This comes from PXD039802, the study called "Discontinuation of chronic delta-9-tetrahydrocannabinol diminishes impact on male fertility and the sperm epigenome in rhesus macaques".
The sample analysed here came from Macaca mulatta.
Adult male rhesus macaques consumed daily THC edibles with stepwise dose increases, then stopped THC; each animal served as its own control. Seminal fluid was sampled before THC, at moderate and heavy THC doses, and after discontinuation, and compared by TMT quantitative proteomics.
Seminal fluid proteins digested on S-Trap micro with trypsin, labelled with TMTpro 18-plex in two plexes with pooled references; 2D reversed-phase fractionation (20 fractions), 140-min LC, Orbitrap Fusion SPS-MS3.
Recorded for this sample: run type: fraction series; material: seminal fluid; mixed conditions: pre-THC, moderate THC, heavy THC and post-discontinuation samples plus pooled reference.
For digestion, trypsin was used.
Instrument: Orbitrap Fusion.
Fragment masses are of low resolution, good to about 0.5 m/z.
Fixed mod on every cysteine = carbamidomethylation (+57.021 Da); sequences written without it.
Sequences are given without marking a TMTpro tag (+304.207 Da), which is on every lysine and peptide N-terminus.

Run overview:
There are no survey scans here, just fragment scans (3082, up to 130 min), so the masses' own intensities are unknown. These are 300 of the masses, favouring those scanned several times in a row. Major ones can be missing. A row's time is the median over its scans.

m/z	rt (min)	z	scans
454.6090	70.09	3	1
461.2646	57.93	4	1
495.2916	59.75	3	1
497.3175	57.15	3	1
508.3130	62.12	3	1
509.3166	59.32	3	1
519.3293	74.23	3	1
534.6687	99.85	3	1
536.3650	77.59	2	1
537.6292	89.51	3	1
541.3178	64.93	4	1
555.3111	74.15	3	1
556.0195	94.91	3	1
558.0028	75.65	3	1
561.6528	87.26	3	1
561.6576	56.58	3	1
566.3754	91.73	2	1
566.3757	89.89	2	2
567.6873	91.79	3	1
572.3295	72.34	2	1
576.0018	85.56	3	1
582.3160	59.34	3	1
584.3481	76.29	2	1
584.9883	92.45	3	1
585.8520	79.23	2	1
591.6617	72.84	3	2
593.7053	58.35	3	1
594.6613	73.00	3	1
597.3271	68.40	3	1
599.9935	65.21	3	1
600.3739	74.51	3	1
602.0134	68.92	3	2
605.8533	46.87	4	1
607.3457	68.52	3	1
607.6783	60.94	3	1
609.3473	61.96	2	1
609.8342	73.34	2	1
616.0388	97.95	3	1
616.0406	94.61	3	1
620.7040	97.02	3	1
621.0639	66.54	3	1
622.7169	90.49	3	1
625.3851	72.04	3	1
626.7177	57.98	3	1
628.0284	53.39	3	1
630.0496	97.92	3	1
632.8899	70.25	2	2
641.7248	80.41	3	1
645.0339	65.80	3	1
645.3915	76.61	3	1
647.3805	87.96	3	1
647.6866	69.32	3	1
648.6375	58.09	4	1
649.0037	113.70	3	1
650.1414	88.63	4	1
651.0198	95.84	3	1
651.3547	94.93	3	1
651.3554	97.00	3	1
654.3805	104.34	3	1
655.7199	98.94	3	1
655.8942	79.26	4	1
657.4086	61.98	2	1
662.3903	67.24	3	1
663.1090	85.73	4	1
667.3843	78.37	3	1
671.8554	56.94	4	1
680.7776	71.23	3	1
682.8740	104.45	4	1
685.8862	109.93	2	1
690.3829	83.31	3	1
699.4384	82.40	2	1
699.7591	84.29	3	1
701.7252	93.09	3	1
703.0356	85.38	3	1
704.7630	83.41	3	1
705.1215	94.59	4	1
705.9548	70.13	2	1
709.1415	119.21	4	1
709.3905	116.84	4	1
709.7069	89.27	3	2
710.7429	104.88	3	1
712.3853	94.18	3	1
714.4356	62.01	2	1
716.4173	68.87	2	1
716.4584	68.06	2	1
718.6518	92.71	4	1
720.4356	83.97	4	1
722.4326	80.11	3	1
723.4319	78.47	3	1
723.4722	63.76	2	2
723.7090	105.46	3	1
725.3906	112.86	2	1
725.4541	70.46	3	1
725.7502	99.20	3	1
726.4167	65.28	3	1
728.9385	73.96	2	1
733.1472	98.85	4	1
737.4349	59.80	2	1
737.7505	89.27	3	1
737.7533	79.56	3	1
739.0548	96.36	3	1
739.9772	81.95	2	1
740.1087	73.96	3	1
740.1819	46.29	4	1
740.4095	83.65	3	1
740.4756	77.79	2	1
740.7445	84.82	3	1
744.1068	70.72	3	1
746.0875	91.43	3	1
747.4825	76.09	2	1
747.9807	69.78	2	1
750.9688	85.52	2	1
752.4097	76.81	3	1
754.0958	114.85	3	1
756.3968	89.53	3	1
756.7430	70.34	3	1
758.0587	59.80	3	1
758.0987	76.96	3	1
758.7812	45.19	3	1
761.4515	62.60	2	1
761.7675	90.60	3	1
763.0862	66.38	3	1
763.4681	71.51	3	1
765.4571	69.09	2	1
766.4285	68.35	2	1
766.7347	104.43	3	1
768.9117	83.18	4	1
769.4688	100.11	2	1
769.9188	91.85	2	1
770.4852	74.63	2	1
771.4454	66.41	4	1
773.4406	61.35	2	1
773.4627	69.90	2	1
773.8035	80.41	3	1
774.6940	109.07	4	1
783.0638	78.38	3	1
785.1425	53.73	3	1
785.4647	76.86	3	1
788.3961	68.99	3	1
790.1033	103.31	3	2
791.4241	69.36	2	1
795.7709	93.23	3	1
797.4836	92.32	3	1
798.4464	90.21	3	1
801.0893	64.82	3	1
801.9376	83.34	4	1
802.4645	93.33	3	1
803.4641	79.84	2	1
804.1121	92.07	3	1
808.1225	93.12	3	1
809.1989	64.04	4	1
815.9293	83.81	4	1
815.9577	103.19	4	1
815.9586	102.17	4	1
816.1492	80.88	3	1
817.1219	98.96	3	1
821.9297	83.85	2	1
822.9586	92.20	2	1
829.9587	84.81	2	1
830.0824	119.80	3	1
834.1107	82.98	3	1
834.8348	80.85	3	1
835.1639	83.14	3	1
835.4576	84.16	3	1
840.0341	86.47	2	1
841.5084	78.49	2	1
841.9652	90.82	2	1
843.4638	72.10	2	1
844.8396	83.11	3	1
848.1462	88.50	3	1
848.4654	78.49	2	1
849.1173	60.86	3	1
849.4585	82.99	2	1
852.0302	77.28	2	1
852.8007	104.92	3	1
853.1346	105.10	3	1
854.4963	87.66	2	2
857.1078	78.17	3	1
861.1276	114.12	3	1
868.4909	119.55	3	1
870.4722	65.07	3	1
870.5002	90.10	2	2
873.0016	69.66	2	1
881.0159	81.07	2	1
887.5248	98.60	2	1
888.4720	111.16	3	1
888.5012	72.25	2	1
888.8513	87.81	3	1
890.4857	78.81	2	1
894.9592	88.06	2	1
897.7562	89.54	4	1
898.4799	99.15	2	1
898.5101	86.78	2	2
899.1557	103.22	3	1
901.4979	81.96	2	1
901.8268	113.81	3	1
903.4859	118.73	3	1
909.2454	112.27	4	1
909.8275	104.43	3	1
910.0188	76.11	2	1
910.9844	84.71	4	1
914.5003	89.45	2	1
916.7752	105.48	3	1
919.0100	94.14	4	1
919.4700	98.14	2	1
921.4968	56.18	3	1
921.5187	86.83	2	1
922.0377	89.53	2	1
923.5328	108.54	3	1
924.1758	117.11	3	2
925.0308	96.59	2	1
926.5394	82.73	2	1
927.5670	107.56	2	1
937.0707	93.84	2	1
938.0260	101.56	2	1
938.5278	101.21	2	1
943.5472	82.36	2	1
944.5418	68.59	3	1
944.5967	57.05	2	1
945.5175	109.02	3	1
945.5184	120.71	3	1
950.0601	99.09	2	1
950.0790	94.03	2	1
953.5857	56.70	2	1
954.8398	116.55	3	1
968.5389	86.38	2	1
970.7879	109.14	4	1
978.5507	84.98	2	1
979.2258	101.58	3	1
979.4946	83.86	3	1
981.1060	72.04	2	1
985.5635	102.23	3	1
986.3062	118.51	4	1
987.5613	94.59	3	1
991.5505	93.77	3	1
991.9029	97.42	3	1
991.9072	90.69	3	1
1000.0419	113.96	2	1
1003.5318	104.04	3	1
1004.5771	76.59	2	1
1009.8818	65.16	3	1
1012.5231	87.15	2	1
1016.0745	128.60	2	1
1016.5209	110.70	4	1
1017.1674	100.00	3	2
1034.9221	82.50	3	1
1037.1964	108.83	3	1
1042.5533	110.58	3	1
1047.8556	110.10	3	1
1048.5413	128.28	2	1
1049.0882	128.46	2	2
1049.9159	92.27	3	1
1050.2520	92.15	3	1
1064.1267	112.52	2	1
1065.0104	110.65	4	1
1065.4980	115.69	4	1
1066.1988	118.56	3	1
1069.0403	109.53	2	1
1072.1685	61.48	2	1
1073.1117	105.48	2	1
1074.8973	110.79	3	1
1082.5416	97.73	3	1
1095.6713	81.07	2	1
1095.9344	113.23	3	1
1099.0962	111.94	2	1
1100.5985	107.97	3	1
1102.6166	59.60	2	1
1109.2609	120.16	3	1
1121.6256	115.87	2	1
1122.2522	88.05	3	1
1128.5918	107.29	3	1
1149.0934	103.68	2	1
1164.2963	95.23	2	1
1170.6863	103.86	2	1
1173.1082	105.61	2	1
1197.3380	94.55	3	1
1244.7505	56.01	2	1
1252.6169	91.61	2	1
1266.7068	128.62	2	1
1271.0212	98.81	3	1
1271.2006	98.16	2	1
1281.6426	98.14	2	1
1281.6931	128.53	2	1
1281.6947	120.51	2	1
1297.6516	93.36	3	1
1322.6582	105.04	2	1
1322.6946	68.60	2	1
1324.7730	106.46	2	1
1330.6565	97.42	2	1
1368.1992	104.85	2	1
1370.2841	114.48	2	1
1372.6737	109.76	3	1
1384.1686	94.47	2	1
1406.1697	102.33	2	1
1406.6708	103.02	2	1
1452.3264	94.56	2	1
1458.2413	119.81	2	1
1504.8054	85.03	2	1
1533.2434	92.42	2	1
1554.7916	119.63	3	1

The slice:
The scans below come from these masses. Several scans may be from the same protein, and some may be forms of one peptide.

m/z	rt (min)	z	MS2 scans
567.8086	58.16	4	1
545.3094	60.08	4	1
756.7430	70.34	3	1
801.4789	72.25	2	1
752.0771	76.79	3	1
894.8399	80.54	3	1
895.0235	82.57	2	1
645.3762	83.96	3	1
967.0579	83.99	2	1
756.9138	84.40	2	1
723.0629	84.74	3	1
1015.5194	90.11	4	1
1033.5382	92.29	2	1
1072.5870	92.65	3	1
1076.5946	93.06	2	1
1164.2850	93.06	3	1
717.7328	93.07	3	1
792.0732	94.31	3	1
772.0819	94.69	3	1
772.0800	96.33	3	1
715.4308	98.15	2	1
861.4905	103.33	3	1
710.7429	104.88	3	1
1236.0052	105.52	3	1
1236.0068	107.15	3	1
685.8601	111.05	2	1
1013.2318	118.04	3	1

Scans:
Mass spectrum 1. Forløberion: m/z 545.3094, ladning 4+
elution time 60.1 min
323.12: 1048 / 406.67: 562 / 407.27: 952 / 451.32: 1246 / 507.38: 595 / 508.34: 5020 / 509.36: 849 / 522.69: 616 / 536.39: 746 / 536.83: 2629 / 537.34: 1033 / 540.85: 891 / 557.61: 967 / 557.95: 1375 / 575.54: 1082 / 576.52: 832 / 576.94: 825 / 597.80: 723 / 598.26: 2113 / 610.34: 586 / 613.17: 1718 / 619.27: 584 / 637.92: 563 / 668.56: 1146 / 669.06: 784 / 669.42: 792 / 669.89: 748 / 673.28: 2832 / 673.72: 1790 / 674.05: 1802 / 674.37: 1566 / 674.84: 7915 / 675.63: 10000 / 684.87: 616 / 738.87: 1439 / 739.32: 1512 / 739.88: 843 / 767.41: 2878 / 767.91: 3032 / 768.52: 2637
Assigned peaks: 451.32 = y1, 508.34 = y2, 619.27 = y8++, 536.83 = b7++, 674.84 = b9++, 739.32 = b10++, 767.41 = b11++, 540.85 = parent-H2O++++, 509.36 = y2 iso1
Proposed sequence: RLPGVNMFEQGHGK
How sure: 0.99

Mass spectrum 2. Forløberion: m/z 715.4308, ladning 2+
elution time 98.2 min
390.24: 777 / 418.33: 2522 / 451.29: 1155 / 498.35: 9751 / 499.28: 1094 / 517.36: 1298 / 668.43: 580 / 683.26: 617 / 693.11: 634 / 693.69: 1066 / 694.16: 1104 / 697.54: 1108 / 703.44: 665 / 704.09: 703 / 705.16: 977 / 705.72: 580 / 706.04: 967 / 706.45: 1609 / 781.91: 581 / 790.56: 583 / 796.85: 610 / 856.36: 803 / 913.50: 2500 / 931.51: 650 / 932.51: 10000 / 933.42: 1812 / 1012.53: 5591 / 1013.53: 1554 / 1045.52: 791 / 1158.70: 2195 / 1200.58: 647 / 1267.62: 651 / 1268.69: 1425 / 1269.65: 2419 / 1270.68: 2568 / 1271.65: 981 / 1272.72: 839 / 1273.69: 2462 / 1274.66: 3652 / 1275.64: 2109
Assigned peaks: 498.35 = y4, 856.36 = y7, 913.50 = y8, 1012.53 = y9, 418.33 = b1, 517.36 = b2, 932.51 = b6, 1045.52 = b7, 1158.70 = b8, 390.24 = a1, 706.45 = parent-H2O++, 933.42 = b6 iso1, 1013.53 = y9 iso1
Proposed sequence: IVGGWDLLPR
How sure: 0.99

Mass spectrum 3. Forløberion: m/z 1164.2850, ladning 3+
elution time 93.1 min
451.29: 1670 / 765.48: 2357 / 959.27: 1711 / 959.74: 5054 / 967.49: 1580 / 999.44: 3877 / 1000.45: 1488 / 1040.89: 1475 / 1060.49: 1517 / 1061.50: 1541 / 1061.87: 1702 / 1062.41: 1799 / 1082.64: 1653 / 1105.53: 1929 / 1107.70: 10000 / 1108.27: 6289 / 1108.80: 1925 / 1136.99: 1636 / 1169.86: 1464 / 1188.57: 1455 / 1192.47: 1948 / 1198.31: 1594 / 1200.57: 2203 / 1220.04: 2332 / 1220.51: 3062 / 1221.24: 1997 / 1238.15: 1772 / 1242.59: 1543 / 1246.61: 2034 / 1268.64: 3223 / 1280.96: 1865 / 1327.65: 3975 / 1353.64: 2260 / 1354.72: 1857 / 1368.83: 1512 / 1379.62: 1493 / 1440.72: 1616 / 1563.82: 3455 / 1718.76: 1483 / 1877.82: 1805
Assigned peaks: 451.29 = y1, 999.44 = y5, 1327.65 = y8, 1440.72 = y9, 1040.89 = y15++, 1379.62 = y21++, 1353.64 = b9, 1082.64 = b17++, 1246.61 = b20++, 1060.49 = y16-H2O++, 967.49 = b6-NH3, 1188.57 = b19-NH3++ or b19-H2O++, 1238.15 = b20-NH3++ or b20-H2O++, 1000.45 = y5 iso1, 1354.72 = b9 iso1
Proposed sequence: GMQIHIQQIGPGMVQQIQTVCVECK
How sure: 0.90

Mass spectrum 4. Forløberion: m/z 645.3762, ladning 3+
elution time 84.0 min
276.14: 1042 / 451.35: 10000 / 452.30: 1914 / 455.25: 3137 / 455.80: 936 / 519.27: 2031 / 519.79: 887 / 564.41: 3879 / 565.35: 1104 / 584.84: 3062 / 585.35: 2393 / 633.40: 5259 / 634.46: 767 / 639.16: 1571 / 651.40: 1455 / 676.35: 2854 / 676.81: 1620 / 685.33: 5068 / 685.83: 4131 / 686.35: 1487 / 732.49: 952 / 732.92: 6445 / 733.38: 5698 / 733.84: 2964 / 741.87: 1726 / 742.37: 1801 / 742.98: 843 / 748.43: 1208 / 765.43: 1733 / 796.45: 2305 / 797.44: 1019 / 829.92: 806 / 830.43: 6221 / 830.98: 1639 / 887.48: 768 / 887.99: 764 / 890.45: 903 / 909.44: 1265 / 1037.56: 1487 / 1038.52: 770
Assigned peaks: 451.35 = y1, 564.41 = y2, 651.40 = y3, 765.43 = y4, 633.40 = b3, 796.45 = b4, 909.44 = b5, 455.25 = b5++, 1037.56 = b6, 519.27 = b6++, 584.84 = b7++, 685.33 = b9++, 742.37 = b10++, 748.43 = y4-NH3, 676.35 = b9-H2O++, 732.92 = b10-H2O++, 639.16 = parent-H2O+++, 452.30 = y1 iso1, 565.35 = y2 iso1, 797.44 = b4 iso1, 1038.52 = b6 iso1
Proposed sequence: NTLYLQMNSLK via the M+1 peak
How sure: 0.99

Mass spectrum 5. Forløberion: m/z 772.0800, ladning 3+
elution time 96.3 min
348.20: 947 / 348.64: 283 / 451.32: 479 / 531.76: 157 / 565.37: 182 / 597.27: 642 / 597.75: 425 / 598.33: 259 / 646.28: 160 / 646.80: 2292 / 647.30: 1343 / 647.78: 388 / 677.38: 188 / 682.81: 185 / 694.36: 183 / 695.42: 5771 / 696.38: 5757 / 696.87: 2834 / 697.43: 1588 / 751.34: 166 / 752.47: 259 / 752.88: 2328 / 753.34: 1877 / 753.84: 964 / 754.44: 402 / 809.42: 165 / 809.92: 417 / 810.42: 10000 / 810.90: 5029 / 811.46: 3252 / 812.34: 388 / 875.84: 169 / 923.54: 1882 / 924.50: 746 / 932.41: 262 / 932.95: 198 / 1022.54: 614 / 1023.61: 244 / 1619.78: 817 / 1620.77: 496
Assigned peaks: 451.32 = y1, 695.42 = y3, 810.42 = y4, 923.54 = y5, 1022.54 = y6, 597.27 = b7++, 646.80 = b8++, 752.88 = b10++, 1619.78 = b11, 810.90 = b11++, 932.41 = b13++, 677.38 = y3-H2O, 348.20 = y3++ or a1, 924.50 = y5 iso1, 1023.61 = y6 iso1, 1620.77 = b11 iso1
Proposed sequence: AHFDTWMVVLDPM[Oxidation]K
How sure: 0.99

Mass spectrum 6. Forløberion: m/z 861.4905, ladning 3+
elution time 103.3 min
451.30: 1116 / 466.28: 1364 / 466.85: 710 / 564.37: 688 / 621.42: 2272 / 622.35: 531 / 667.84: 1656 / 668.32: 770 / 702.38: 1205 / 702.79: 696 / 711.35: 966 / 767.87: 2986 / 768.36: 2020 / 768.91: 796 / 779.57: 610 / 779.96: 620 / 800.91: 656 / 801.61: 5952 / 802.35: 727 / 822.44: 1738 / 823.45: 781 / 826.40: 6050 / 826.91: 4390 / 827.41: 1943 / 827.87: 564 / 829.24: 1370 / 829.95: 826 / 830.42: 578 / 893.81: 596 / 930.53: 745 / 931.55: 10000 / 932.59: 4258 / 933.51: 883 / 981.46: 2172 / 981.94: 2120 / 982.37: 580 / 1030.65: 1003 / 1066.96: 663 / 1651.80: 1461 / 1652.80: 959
Assigned peaks: 451.30 = y1, 564.37 = y2, 621.42 = y3, 931.55 = y6, 466.28 = y6++, 1030.65 = y7, 822.44 = b4, 667.84 = b9++, 711.35 = b10++, 1651.80 = b12, 826.40 = b12++, 981.46 = b15++, 779.96 = y12-H2O++, 767.87 = b11-H2O++, 702.38 = b10-H2O++ or y4-H2O, 622.35 = y3 iso1, 932.59 = y6 iso1, 1652.80 = b12 iso1
Proposed sequence: EFQLPSSQISMVPNVGLK
How sure: 0.90

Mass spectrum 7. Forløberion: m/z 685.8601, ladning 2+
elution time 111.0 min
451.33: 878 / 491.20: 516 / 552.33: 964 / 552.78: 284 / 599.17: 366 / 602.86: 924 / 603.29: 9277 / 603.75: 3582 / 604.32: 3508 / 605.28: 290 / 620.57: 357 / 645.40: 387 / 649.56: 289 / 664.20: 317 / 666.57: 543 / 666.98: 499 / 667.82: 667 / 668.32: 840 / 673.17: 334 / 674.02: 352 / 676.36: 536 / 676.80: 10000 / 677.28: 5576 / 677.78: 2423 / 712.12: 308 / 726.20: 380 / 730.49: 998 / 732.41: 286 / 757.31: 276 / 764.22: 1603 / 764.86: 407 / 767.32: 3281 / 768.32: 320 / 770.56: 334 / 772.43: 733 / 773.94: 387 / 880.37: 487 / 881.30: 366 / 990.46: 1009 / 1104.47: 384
Assigned peaks: 599.17 = y5, 767.32 = y7, 880.37 = y8, 491.20 = b1, 772.43 = b4, 990.46 = b6, 1104.47 = b7, 676.80 = parent-H2O++, 768.32 = y7 iso1
Proposed sequence: WLPASMNTF
How sure: 0.99

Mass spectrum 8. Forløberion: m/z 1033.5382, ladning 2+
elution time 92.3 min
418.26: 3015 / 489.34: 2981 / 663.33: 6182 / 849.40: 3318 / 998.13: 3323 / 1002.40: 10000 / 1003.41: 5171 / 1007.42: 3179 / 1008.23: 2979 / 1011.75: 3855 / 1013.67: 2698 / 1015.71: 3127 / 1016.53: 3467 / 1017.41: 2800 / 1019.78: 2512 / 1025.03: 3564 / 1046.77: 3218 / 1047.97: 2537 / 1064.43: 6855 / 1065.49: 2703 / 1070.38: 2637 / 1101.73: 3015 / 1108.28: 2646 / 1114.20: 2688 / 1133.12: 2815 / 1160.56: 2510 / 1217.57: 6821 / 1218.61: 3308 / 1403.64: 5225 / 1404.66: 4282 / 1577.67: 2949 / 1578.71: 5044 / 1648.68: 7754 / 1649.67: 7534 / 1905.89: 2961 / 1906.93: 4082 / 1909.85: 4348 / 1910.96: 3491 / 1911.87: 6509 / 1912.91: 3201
Assigned peaks: 1002.40 = y9, 1160.56 = y11, 1217.57 = y12, 1403.64 = y13, 1577.67 = y15, 1648.68 = y16, 418.26 = b1, 489.34 = b2, 849.40 = b5, 1064.43 = b8, 663.33 = b4 or y6, 1003.41 = y9 iso1, 1065.49 = b8 iso1, 1218.61 = y12 iso1, 1404.66 = y13 iso1, 1649.67 = y16 iso1
Proposed sequence: IASSWGGTPIEAWSSGR
How sure: 0.90

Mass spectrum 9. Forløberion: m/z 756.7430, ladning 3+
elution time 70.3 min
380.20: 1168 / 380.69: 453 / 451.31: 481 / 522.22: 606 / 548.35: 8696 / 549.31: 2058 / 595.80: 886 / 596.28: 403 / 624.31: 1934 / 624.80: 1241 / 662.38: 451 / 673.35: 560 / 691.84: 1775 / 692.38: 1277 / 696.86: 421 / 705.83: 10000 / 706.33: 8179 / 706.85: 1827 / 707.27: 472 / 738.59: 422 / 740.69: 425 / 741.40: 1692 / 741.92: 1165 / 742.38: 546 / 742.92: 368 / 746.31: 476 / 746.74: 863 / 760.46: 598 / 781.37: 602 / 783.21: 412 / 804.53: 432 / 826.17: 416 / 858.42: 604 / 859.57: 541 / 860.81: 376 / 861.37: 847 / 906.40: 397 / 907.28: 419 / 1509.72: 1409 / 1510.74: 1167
Assigned peaks: 451.31 = y1, 548.35 = y2, 662.38 = y3, 380.20 = y4++, 858.42 = y5, 522.22 = b6++, 595.80 = b7++, 624.31 = b8++, 705.83 = b9++, 1509.72 = b10, 861.37 = b12++, 741.40 = y4-H2O, 696.86 = b9-H2O++, 746.31 = b10-H2O++, 549.31 = y2 iso1, 1510.74 = b10 iso1
Proposed sequence: WHQTADFGYVPNPK
How sure: 0.99

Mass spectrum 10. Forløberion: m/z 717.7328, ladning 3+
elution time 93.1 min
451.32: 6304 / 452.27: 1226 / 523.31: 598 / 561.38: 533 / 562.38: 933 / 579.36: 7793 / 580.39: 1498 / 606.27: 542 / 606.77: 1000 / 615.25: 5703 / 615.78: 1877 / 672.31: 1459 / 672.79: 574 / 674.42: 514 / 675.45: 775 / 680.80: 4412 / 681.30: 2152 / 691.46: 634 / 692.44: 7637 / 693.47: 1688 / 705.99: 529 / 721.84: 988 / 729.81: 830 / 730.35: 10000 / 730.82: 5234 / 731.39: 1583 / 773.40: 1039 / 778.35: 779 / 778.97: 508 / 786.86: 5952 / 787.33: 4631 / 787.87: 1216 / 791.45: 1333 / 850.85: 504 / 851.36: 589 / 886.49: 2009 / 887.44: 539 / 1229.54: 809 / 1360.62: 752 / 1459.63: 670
Assigned peaks: 451.32 = y1, 579.36 = y2, 692.44 = y3, 791.45 = y4, 523.31 = b2, 773.40 = b4, 886.49 = b5, 1229.54 = b8, 615.25 = b8++, 1360.62 = b9, 680.80 = b9++, 1459.63 = b10, 730.35 = b10++, 786.86 = b11++, 561.38 = y2-H2O, 562.38 = y2-NH3, 674.42 = y3-H2O, 675.45 = y3-NH3, 606.27 = b8-H2O++, 672.31 = b9-H2O++ or b9-NH3++, 721.84 = b10-H2O++ or b10-NH3++, 580.39 = y2 iso1, 693.47 = y3 iso1, 887.44 = b5 iso1
Proposed sequence: FASYINNDMVLQK
How sure: 0.99

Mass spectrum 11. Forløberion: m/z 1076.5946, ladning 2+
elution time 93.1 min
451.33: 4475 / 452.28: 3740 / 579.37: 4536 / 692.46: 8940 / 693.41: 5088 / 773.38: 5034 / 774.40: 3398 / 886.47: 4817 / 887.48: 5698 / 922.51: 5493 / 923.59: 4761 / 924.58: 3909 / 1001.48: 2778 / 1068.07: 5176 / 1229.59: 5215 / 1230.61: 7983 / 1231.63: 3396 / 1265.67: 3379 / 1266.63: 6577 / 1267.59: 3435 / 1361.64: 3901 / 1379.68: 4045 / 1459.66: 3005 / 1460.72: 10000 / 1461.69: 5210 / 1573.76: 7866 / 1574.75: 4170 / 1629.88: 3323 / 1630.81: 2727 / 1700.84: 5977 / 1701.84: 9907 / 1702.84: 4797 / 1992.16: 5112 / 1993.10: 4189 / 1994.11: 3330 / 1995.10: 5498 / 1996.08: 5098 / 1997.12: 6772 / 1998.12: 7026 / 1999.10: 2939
Compared with scan 10, the neutral mass is about 1.00 Da heavier. The peaks in common include that scan's b4, b5, y1, y2 and y3.
Assigned peaks: 451.33 = y1, 579.37 = y2, 692.46 = y3, 922.51 = y5, 1266.63 = y8, 1379.68 = y9, 1629.88 = y11, 1700.84 = y12, 773.38 = b4, 886.47 = b5, 1001.48 = b6, 1230.61 = b8, 1361.64 = b9, 1460.72 = b10, 1573.76 = b11, 1701.84 = b12, 693.41 = y3 iso1, 1231.63 = b8 iso1, 1267.59 = y8 iso1, 1461.69 = b10 iso1, 1574.75 = b11 iso1, 1630.81 = y11 iso1, 1702.84 = b12 iso1
Proposed sequence: FASYIN[Deamidated]NDMVLQK
How sure: 0.85

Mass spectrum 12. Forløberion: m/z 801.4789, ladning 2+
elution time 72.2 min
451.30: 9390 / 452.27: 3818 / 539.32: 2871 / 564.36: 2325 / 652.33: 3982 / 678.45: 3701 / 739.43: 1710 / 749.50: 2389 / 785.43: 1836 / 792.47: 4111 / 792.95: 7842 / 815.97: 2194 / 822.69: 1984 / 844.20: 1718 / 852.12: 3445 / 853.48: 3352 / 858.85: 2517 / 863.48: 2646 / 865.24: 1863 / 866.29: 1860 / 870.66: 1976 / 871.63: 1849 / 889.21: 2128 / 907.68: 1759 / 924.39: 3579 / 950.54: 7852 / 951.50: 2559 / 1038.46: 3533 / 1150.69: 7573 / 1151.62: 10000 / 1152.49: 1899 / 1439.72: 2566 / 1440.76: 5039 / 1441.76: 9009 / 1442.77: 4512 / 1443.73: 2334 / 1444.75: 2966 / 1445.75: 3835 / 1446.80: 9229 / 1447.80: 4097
Assigned peaks: 451.30 = y1, 564.36 = y2, 678.45 = y3, 749.50 = y4, 863.48 = y5, 950.54 = y6, 1150.69 = y8, 539.32 = b2, 652.33 = b3, 739.43 = b4, 853.48 = b5, 924.39 = b6, 1038.46 = b7, 1151.62 = b8, 792.47 = parent-H2O++, 951.50 = y6 iso1, 1152.49 = b8 iso1
Proposed sequence: FSISNANIK
How sure: 0.99

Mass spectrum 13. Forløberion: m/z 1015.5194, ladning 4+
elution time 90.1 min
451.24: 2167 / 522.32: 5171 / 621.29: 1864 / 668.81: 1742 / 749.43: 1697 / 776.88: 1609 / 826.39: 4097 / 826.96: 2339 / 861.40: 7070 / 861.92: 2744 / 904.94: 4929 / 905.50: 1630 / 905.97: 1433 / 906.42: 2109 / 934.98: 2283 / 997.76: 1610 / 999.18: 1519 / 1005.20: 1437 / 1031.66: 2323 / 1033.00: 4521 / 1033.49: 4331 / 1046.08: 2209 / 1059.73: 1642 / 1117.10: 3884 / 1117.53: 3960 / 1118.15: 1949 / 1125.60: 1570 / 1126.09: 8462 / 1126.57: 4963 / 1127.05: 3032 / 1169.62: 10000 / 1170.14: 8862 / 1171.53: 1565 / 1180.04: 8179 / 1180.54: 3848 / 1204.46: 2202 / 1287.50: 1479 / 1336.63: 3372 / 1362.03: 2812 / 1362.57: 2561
Assigned peaks: 451.24 = y1, 522.32 = y2, 621.29 = y3, 749.43 = y4, 1336.63 = y10, 668.81 = y10++, 861.40 = y13++, 904.94 = y14++, 1204.46 = y20++, 776.88 = b7++, 826.39 = b8++, 906.42 = b9++, 934.98 = b10++, 1033.00 = b12++, 1126.09 = b14++, 1169.62 = b15++, 1362.03 = b18++, 1117.10 = b14-H2O++
Proposed sequence: KYDFYINVCGPVSVSPCQPDSGACQVAK
How sure: 0.90

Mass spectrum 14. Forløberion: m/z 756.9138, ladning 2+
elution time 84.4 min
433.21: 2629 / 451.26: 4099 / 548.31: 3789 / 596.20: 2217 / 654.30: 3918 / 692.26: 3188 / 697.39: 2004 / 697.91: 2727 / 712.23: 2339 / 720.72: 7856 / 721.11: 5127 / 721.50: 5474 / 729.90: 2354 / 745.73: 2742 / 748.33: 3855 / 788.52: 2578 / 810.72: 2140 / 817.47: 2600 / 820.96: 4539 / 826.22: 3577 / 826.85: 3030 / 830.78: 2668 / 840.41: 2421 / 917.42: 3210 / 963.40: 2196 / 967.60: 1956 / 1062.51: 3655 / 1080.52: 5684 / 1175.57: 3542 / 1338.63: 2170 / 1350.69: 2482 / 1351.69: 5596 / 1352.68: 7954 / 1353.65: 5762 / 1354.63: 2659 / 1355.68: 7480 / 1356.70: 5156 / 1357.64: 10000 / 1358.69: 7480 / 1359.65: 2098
Assigned peaks: 451.26 = y3, 697.39 = y5, 917.42 = y7, 1080.52 = y8, 433.21 = b1, 596.20 = b2, 963.40 = b5, 1062.51 = b6, 1175.57 = b7, 1338.63 = b8, 748.33 = parent-H2O++
Proposed sequence: QYYGFVLYR
How sure: 0.99

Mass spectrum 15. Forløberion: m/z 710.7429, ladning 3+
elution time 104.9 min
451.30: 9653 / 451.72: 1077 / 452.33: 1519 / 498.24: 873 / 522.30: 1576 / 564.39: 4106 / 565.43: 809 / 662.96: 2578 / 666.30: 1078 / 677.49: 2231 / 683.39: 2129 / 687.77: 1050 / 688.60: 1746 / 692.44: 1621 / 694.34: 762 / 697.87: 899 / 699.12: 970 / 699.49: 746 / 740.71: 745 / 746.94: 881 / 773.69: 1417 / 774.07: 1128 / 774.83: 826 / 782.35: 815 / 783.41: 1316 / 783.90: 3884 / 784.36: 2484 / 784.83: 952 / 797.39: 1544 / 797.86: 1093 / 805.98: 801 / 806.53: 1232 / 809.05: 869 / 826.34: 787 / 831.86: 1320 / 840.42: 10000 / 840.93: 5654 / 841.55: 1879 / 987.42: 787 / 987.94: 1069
Assigned peaks: 451.30 = y1, 564.39 = y2, 692.44 = y3, 806.53 = y4, 782.35 = y10++, 662.96 = b8++, 783.90 = b10++, 840.42 = b11++, 565.43 = y2 iso1
Proposed sequence: VYWELTDLNQIK
How sure: 0.90

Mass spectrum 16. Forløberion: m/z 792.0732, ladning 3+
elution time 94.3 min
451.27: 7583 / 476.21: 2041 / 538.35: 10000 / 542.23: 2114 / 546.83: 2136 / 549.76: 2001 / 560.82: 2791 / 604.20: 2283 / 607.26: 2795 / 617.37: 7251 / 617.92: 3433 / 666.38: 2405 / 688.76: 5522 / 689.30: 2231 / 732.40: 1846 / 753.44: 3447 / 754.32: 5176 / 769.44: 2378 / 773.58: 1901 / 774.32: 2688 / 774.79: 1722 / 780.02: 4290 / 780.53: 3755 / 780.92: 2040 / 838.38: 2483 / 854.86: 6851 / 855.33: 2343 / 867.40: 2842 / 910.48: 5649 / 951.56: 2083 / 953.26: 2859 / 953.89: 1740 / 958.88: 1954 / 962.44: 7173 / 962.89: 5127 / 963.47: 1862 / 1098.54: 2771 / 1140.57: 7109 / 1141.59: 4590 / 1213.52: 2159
Assigned peaks: 451.27 = y1, 538.35 = y2, 666.38 = y3, 753.44 = y4, 867.40 = y5, 838.38 = b4, 951.56 = b5, 476.21 = b5++, 1098.54 = b6, 549.76 = b6++, 1213.52 = b7, 607.26 = b7++, 688.76 = b8++, 754.32 = b9++, 854.86 = b11++, 962.44 = b13++
Proposed sequence: NYQQLFDYMNSQSK
How sure: 0.99

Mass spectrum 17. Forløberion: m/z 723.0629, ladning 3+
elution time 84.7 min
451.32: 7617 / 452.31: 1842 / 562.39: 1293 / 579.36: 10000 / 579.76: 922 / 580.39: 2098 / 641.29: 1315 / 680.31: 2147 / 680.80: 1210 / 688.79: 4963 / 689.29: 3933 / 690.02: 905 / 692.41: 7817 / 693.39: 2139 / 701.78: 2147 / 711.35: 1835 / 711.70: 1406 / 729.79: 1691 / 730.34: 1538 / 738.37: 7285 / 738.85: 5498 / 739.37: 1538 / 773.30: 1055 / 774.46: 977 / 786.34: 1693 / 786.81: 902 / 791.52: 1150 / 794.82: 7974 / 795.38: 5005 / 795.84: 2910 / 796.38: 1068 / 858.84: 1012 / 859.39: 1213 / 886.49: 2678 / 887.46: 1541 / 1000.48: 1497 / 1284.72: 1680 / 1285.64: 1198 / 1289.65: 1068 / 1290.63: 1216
Against scan 10, the neutral mass is about 15.99 Da heavier. Recurring here: scan 10's b4, b5, y1, y2, y3 and y4. Shifted by that mass, divided by the ion's charge: scan 10's b9++ to 688.79, b10++ to 738.37, b11++ to 794.82.
Assigned peaks: 451.32 = y1, 579.36 = y2, 692.41 = y3, 791.52 = y4, 641.29 = y8++, 773.30 = b4, 886.49 = b5, 1000.48 = b6, 688.79 = b9++, 738.37 = b10++, 794.82 = b11++, 859.39 = b12++, 562.39 = y2-NH3, 693.39 = y3 iso1, 887.46 = b5 iso1
Proposed sequence: FASYINNDM[Oxidation]VLQK
How sure: 0.99

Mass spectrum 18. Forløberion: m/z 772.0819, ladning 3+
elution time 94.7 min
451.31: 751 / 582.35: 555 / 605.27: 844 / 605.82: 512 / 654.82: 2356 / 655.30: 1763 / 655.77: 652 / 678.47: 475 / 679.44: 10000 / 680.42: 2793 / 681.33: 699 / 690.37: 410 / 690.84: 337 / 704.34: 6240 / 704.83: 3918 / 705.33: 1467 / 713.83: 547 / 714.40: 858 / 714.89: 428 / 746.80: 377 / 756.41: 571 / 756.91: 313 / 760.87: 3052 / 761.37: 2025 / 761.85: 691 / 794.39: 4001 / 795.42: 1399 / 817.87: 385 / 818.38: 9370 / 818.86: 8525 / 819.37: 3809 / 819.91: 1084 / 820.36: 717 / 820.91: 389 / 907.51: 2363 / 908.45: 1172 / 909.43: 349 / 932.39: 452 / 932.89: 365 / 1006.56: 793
Assigned peaks: 451.31 = y1, 582.35 = y2, 679.44 = y3, 794.39 = y4, 907.51 = y5, 1006.56 = y6, 605.27 = b7++, 654.82 = b8++, 704.34 = b9++, 760.87 = b10++, 818.38 = b11++, 932.39 = b13++, 680.42 = y3 iso1, 795.42 = y4 iso1, 908.45 = y5 iso1
Proposed sequence: AHFDTWM[Oxidation]VVLDPMK
How sure: 0.98

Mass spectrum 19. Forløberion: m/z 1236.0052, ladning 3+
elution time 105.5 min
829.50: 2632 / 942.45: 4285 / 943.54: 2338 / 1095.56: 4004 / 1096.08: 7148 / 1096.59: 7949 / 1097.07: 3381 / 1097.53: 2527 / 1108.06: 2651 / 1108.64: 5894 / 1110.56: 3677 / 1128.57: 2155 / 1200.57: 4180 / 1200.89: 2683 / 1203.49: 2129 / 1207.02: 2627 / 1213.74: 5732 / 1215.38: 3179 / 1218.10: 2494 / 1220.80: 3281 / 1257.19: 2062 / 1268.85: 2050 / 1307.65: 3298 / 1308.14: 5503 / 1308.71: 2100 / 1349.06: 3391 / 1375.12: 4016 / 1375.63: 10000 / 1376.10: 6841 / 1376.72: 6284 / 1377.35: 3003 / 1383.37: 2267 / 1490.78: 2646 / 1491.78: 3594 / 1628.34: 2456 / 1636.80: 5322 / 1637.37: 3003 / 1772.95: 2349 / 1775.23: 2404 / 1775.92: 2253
Assigned peaks: 1110.56 = y7, 1375.63 = y9, 1108.06 = y18++, 1636.80 = y29++, 829.50 = b6, 942.45 = b7, 1128.57 = b8, 1490.78 = b12, 1628.34 = b29++, 1772.95 = y13-NH3, 943.54 = b7 iso1
Proposed sequence: EPAGAVIWGFGTPGATVTVTLHQGQETIMK via the M+1 peak
How sure: 0.75
Other possibilities: EPAGAVIWGFGTPGATVTVTLHQ[Deamidated]GQETIMK, probability 0.10
Deamidation and a 13C precursor both add about 1 Da.

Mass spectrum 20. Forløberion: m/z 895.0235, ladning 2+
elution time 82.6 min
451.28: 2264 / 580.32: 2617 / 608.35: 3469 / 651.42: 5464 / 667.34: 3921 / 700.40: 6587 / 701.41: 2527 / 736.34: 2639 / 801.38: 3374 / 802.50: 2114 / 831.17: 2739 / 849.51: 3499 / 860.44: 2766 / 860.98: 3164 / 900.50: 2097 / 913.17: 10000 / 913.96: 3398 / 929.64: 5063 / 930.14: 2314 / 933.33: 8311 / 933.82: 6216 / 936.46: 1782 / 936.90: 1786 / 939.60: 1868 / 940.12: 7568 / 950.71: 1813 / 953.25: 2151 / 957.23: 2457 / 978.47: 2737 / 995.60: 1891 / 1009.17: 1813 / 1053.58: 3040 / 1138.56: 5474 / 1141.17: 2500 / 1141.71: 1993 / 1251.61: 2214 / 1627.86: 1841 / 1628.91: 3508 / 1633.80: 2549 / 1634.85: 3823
Assigned peaks: 451.28 = y1, 651.42 = y3, 1053.58 = y7, 608.35 = b3, 736.34 = b4, 849.51 = b5, 936.46 = b6, 1138.56 = b8, 1251.61 = b9, 580.32 = a3, 995.60 = a7
Proposed sequence: GFVQLSSDLSK
How sure: 0.99

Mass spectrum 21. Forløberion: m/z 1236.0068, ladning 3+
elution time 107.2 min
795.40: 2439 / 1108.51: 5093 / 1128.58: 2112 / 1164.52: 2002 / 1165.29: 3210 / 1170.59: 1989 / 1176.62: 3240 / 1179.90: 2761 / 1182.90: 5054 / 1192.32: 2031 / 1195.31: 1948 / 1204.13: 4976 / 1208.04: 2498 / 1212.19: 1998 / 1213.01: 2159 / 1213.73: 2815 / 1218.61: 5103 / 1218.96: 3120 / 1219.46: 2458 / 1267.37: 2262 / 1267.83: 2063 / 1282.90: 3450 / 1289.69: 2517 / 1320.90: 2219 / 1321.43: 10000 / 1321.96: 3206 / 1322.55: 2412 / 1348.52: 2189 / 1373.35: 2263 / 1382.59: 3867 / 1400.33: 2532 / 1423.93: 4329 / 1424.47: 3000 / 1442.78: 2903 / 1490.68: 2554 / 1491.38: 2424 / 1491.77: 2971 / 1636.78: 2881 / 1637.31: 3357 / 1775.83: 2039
Assigned peaks: 795.40 = y11++, 1108.51 = y18++, 1382.59 = y23++, 1636.78 = y29++, 1128.58 = b8, 1490.68 = b12, 1373.35 = y23-H2O++
Proposed sequence: EPAGAVIWGFGTPGATVTVTLHQGQETIMK via the M+1 peak
How sure: 0.55

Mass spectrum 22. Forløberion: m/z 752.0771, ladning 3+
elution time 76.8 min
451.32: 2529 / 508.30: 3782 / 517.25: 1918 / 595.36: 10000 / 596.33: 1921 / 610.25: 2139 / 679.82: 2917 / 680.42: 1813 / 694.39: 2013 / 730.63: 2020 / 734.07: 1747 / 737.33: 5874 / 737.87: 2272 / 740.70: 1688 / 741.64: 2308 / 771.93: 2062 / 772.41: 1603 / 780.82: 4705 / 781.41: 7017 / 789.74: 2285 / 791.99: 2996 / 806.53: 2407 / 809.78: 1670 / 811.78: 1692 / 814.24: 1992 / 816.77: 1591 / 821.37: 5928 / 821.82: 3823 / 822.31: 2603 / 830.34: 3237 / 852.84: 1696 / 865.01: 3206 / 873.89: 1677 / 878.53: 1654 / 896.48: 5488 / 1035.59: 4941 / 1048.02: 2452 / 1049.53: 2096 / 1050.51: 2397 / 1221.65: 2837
Assigned peaks: 451.32 = y1, 508.30 = y2, 595.36 = y3, 694.39 = y4, 781.41 = y5, 896.48 = y6, 517.25 = y7++, 610.25 = y8++, 1035.59 = b6, 1221.65 = b7, 679.82 = b8++, 737.33 = b9++, 780.82 = b10++, 830.34 = b11++, 873.89 = b12++, 771.93 = b10-H2O++, 821.37 = b11-H2O++, 865.01 = b12-H2O++, 878.53 = a5 or y6-H2O, 596.33 = y3 iso1
Proposed sequence: IFINNEWHDSVSGK
How sure: 0.99

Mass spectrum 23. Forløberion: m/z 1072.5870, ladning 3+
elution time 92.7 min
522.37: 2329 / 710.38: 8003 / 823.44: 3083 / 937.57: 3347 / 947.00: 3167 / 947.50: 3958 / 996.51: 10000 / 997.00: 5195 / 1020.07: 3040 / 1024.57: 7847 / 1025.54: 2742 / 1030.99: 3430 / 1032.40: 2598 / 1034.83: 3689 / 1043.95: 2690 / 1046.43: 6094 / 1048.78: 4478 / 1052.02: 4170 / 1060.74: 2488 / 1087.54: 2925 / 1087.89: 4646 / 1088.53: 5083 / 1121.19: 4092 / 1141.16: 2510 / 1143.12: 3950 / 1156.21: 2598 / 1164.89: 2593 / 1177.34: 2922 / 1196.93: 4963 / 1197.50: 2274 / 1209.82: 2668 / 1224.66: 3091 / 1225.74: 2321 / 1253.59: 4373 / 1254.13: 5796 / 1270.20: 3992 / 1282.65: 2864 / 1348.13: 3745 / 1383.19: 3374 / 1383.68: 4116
Assigned peaks: 522.37 = y2, 710.38 = y4, 823.44 = y5, 937.57 = y6, 1024.57 = y7, 1224.66 = y9, 947.00 = b11++, 996.51 = b12++, 1196.93 = b16++, 1254.13 = b17++, 1282.65 = b18++, 1348.13 = b19++, 1383.68 = b20++, 1087.54 = b14-H2O++, 1025.54 = y7 iso1, 1225.74 = y9 iso1
Proposed sequence: YEKDQGSFTEVVSISNLGMAK
How sure: 0.90

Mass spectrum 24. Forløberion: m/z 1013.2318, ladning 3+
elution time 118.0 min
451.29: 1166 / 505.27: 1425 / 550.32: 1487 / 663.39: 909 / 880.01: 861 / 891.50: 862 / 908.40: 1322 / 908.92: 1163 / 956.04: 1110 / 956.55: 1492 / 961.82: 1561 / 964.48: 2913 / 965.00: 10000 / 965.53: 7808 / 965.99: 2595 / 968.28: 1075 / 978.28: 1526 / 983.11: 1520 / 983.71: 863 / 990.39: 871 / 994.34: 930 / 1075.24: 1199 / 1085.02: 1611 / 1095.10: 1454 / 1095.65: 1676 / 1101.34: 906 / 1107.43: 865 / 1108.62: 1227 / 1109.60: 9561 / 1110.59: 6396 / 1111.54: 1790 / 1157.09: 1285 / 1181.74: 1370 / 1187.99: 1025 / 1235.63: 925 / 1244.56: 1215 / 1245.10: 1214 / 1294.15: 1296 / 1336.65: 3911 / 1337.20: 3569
Assigned peaks: -
Proposed sequence: none found

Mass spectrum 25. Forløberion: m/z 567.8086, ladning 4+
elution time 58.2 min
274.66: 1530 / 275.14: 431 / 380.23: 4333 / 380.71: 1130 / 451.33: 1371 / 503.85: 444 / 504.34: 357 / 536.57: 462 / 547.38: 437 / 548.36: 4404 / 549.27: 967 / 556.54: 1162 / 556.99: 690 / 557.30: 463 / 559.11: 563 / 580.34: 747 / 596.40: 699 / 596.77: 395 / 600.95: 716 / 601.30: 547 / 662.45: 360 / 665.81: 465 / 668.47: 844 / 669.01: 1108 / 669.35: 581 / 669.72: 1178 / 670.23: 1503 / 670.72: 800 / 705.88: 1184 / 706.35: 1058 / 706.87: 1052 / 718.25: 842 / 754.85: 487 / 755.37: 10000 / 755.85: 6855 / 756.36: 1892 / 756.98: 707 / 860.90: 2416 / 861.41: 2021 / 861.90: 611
Same neutral mass as scan 9, in a different charge state, but 12 min earlier. Shared peaks include that scan's b9++, b12++, y1, y2, y3 and y4++.
Assigned peaks: 451.33 = y1, 548.36 = y2, 274.66 = y2++, 662.45 = y3, 380.23 = y4++, 705.88 = b9++, 755.37 = b10++, 860.90 = b12++, 549.27 = y2 iso1
Proposed sequence: WHQTADFGYVPNPK
How sure: 0.99

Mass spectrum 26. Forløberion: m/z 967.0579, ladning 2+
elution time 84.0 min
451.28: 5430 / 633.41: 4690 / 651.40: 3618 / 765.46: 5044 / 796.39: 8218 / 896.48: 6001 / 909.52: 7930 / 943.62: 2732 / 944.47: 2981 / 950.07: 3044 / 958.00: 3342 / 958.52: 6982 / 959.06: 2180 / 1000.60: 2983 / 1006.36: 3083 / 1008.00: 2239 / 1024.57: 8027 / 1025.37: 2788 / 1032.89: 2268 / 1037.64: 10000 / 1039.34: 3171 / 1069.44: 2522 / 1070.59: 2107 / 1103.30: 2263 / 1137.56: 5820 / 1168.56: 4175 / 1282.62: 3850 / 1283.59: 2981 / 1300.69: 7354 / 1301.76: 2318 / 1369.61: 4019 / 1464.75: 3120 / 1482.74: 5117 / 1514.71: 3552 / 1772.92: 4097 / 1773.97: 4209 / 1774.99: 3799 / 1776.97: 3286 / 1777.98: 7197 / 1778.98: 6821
Assigned peaks: 451.28 = y1, 651.40 = y3, 765.46 = y4, 896.48 = y5, 1024.57 = y6, 1137.56 = y7, 1300.69 = y8, 1514.71 = y10, 633.41 = b3, 796.39 = b4, 909.52 = b5, 1037.64 = b6, 1168.56 = b7, 1282.62 = b8, 1369.61 = b9, 1482.74 = b10, 1464.75 = b10-H2O, 958.00 = parent-H2O++, 1283.59 = b8 iso1, 1301.76 = y8 iso1
Proposed sequence: NTLYLQMNSLK
How sure: 0.99

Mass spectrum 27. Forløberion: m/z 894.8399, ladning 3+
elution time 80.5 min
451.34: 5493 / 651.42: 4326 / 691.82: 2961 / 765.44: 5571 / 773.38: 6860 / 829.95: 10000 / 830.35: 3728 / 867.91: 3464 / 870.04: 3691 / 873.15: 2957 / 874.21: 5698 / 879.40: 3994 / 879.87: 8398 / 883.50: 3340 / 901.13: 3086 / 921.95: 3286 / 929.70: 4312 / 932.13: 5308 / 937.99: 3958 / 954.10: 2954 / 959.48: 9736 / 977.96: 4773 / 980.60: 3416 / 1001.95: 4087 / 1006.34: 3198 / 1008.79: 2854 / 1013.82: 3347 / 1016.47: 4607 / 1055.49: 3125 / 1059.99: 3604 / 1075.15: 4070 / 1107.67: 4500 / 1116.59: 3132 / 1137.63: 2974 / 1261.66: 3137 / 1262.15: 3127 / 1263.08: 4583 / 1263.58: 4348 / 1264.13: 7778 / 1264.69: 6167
Against scan 26, this peptide measures about 749.40 Da heavier. The peaks in common include that scan's y1, y3, y4 and y7.
Assigned peaks: 451.34 = y1, 651.42 = y3, 765.44 = y4, 1137.63 = y7, 691.82 = b7++, 773.38 = b8++, 829.95 = b9++, 959.48 = b11++, 1016.47 = b12++, 1059.99 = b13++, 1116.59 = b14++
Proposed sequence: DDSKNTLYLQMNSLK
How sure: 0.99

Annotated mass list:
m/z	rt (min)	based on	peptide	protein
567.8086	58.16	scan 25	WHQTADFGYVPNPK	Sialate O-acetylesterase (G7NCV8)
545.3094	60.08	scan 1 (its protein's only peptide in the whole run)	RLPGVNMFEQGHGK	MBTPS1 (rests on one peptide)
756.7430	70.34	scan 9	WHQTADFGYVPNPK	Sialate O-acetylesterase (G7NCV8)
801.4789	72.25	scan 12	FSISNANIK	BPI
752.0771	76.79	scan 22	IFINNEWHDSVSGK	ALDH1A1
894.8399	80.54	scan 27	DDSKNTLYLQMNSLK	Immunoglobulin V-set domain-containing protein (G8F173)
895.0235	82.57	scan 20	GFVQLSSDLSK	Sialate O-acetylesterase (G7NCV8)
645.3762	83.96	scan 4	NTLYLQMNSLK via the M+1 peak	Immunoglobulin V-set domain-containing protein (G8F173)
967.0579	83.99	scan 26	NTLYLQMNSLK	Immunoglobulin V-set domain-containing protein (G8F173)
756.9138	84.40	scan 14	QYYGFVLYR	GLB1
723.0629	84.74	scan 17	FASYINNDM[Oxidation]VLQK	Sialate O-acetylesterase (G7NCV8)
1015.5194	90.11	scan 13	KYDFYINVCGPVSVSPCQPDSGACQVAK	IGF2R
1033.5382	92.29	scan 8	IASSWGGTPIEAWSSGR	Sialate O-acetylesterase (G7NCV8)
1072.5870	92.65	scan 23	YEKDQGSFTEVVSISNLGMAK	IGF2R
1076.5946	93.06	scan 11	FASYIN[Deamidated]NDMVLQK	Sialate O-acetylesterase (G7NCV8)
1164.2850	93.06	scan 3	GMQIHIQQIGPGMVQQIQTVCVECK	DNAJA4
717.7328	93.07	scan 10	FASYINNDMVLQK	Sialate O-acetylesterase (G7NCV8)
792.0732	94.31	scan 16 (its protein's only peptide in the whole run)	NYQQLFDYMNSQSK	MAN2A1 (rests on one peptide)
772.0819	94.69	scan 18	AHFDTWM[Oxidation]VVLDPMK	Sialate O-acetylesterase (G7NCV8)
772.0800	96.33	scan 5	AHFDTWMVVLDPM[Oxidation]K	Sialate O-acetylesterase (G7NCV8)
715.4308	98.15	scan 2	IVGGWDLLPR	IL4I1
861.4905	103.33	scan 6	EFQLPSSQISMVPNVGLK	BPI
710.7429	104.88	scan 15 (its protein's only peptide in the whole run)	VYWELTDLNQIK	ITFG1 (rests on one peptide)
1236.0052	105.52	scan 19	EPAGAVIWGFGTPGATVTVTLHQGQETIMK via the M+1 peak (uncertain)	Sialate O-acetylesterase (G7NCV8)
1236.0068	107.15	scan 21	EPAGAVIWGFGTPGATVTVTLHQGQETIMK via the M+1 peak (uncertain)	Sialate O-acetylesterase (G7NCV8), if the peptide is right
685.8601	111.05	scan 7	WLPASMNTF	Sialate O-acetylesterase (G7NCV8)
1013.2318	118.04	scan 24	unknown	-

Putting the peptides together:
- Scans 4, 26 and 27: 2 peptides of Immunoglobulin V-set domain-containing protein (EGK_21454, G8F173). These scans cover residues 94-108 of its 117 residues.
- Scans 5, 7, 8, 9, 10, 11, 17, 18, 19, 20 and 25: 7 peptides of Sialate O-acetylesterase (EGK_07044, G7NCV8). These scans cover residues 80-122, 129-142, 266-282, 371-381, 393-406 and 503-511 of its 575 residues. Scan 21 may belong here too.
- Scans 6 and 12: 2 peptides of Bactericidal permeability-increasing protein (BPI, F6TIW3). These scans cover residues 186-212 of its 582 residues.
- Scans 13 and 23: 2 peptides of Cation-independent mannose-6-phosphate receptor (IGF2R, F6RDI1). These scans cover residues 656-683 and 834-854 of its 2491 residues.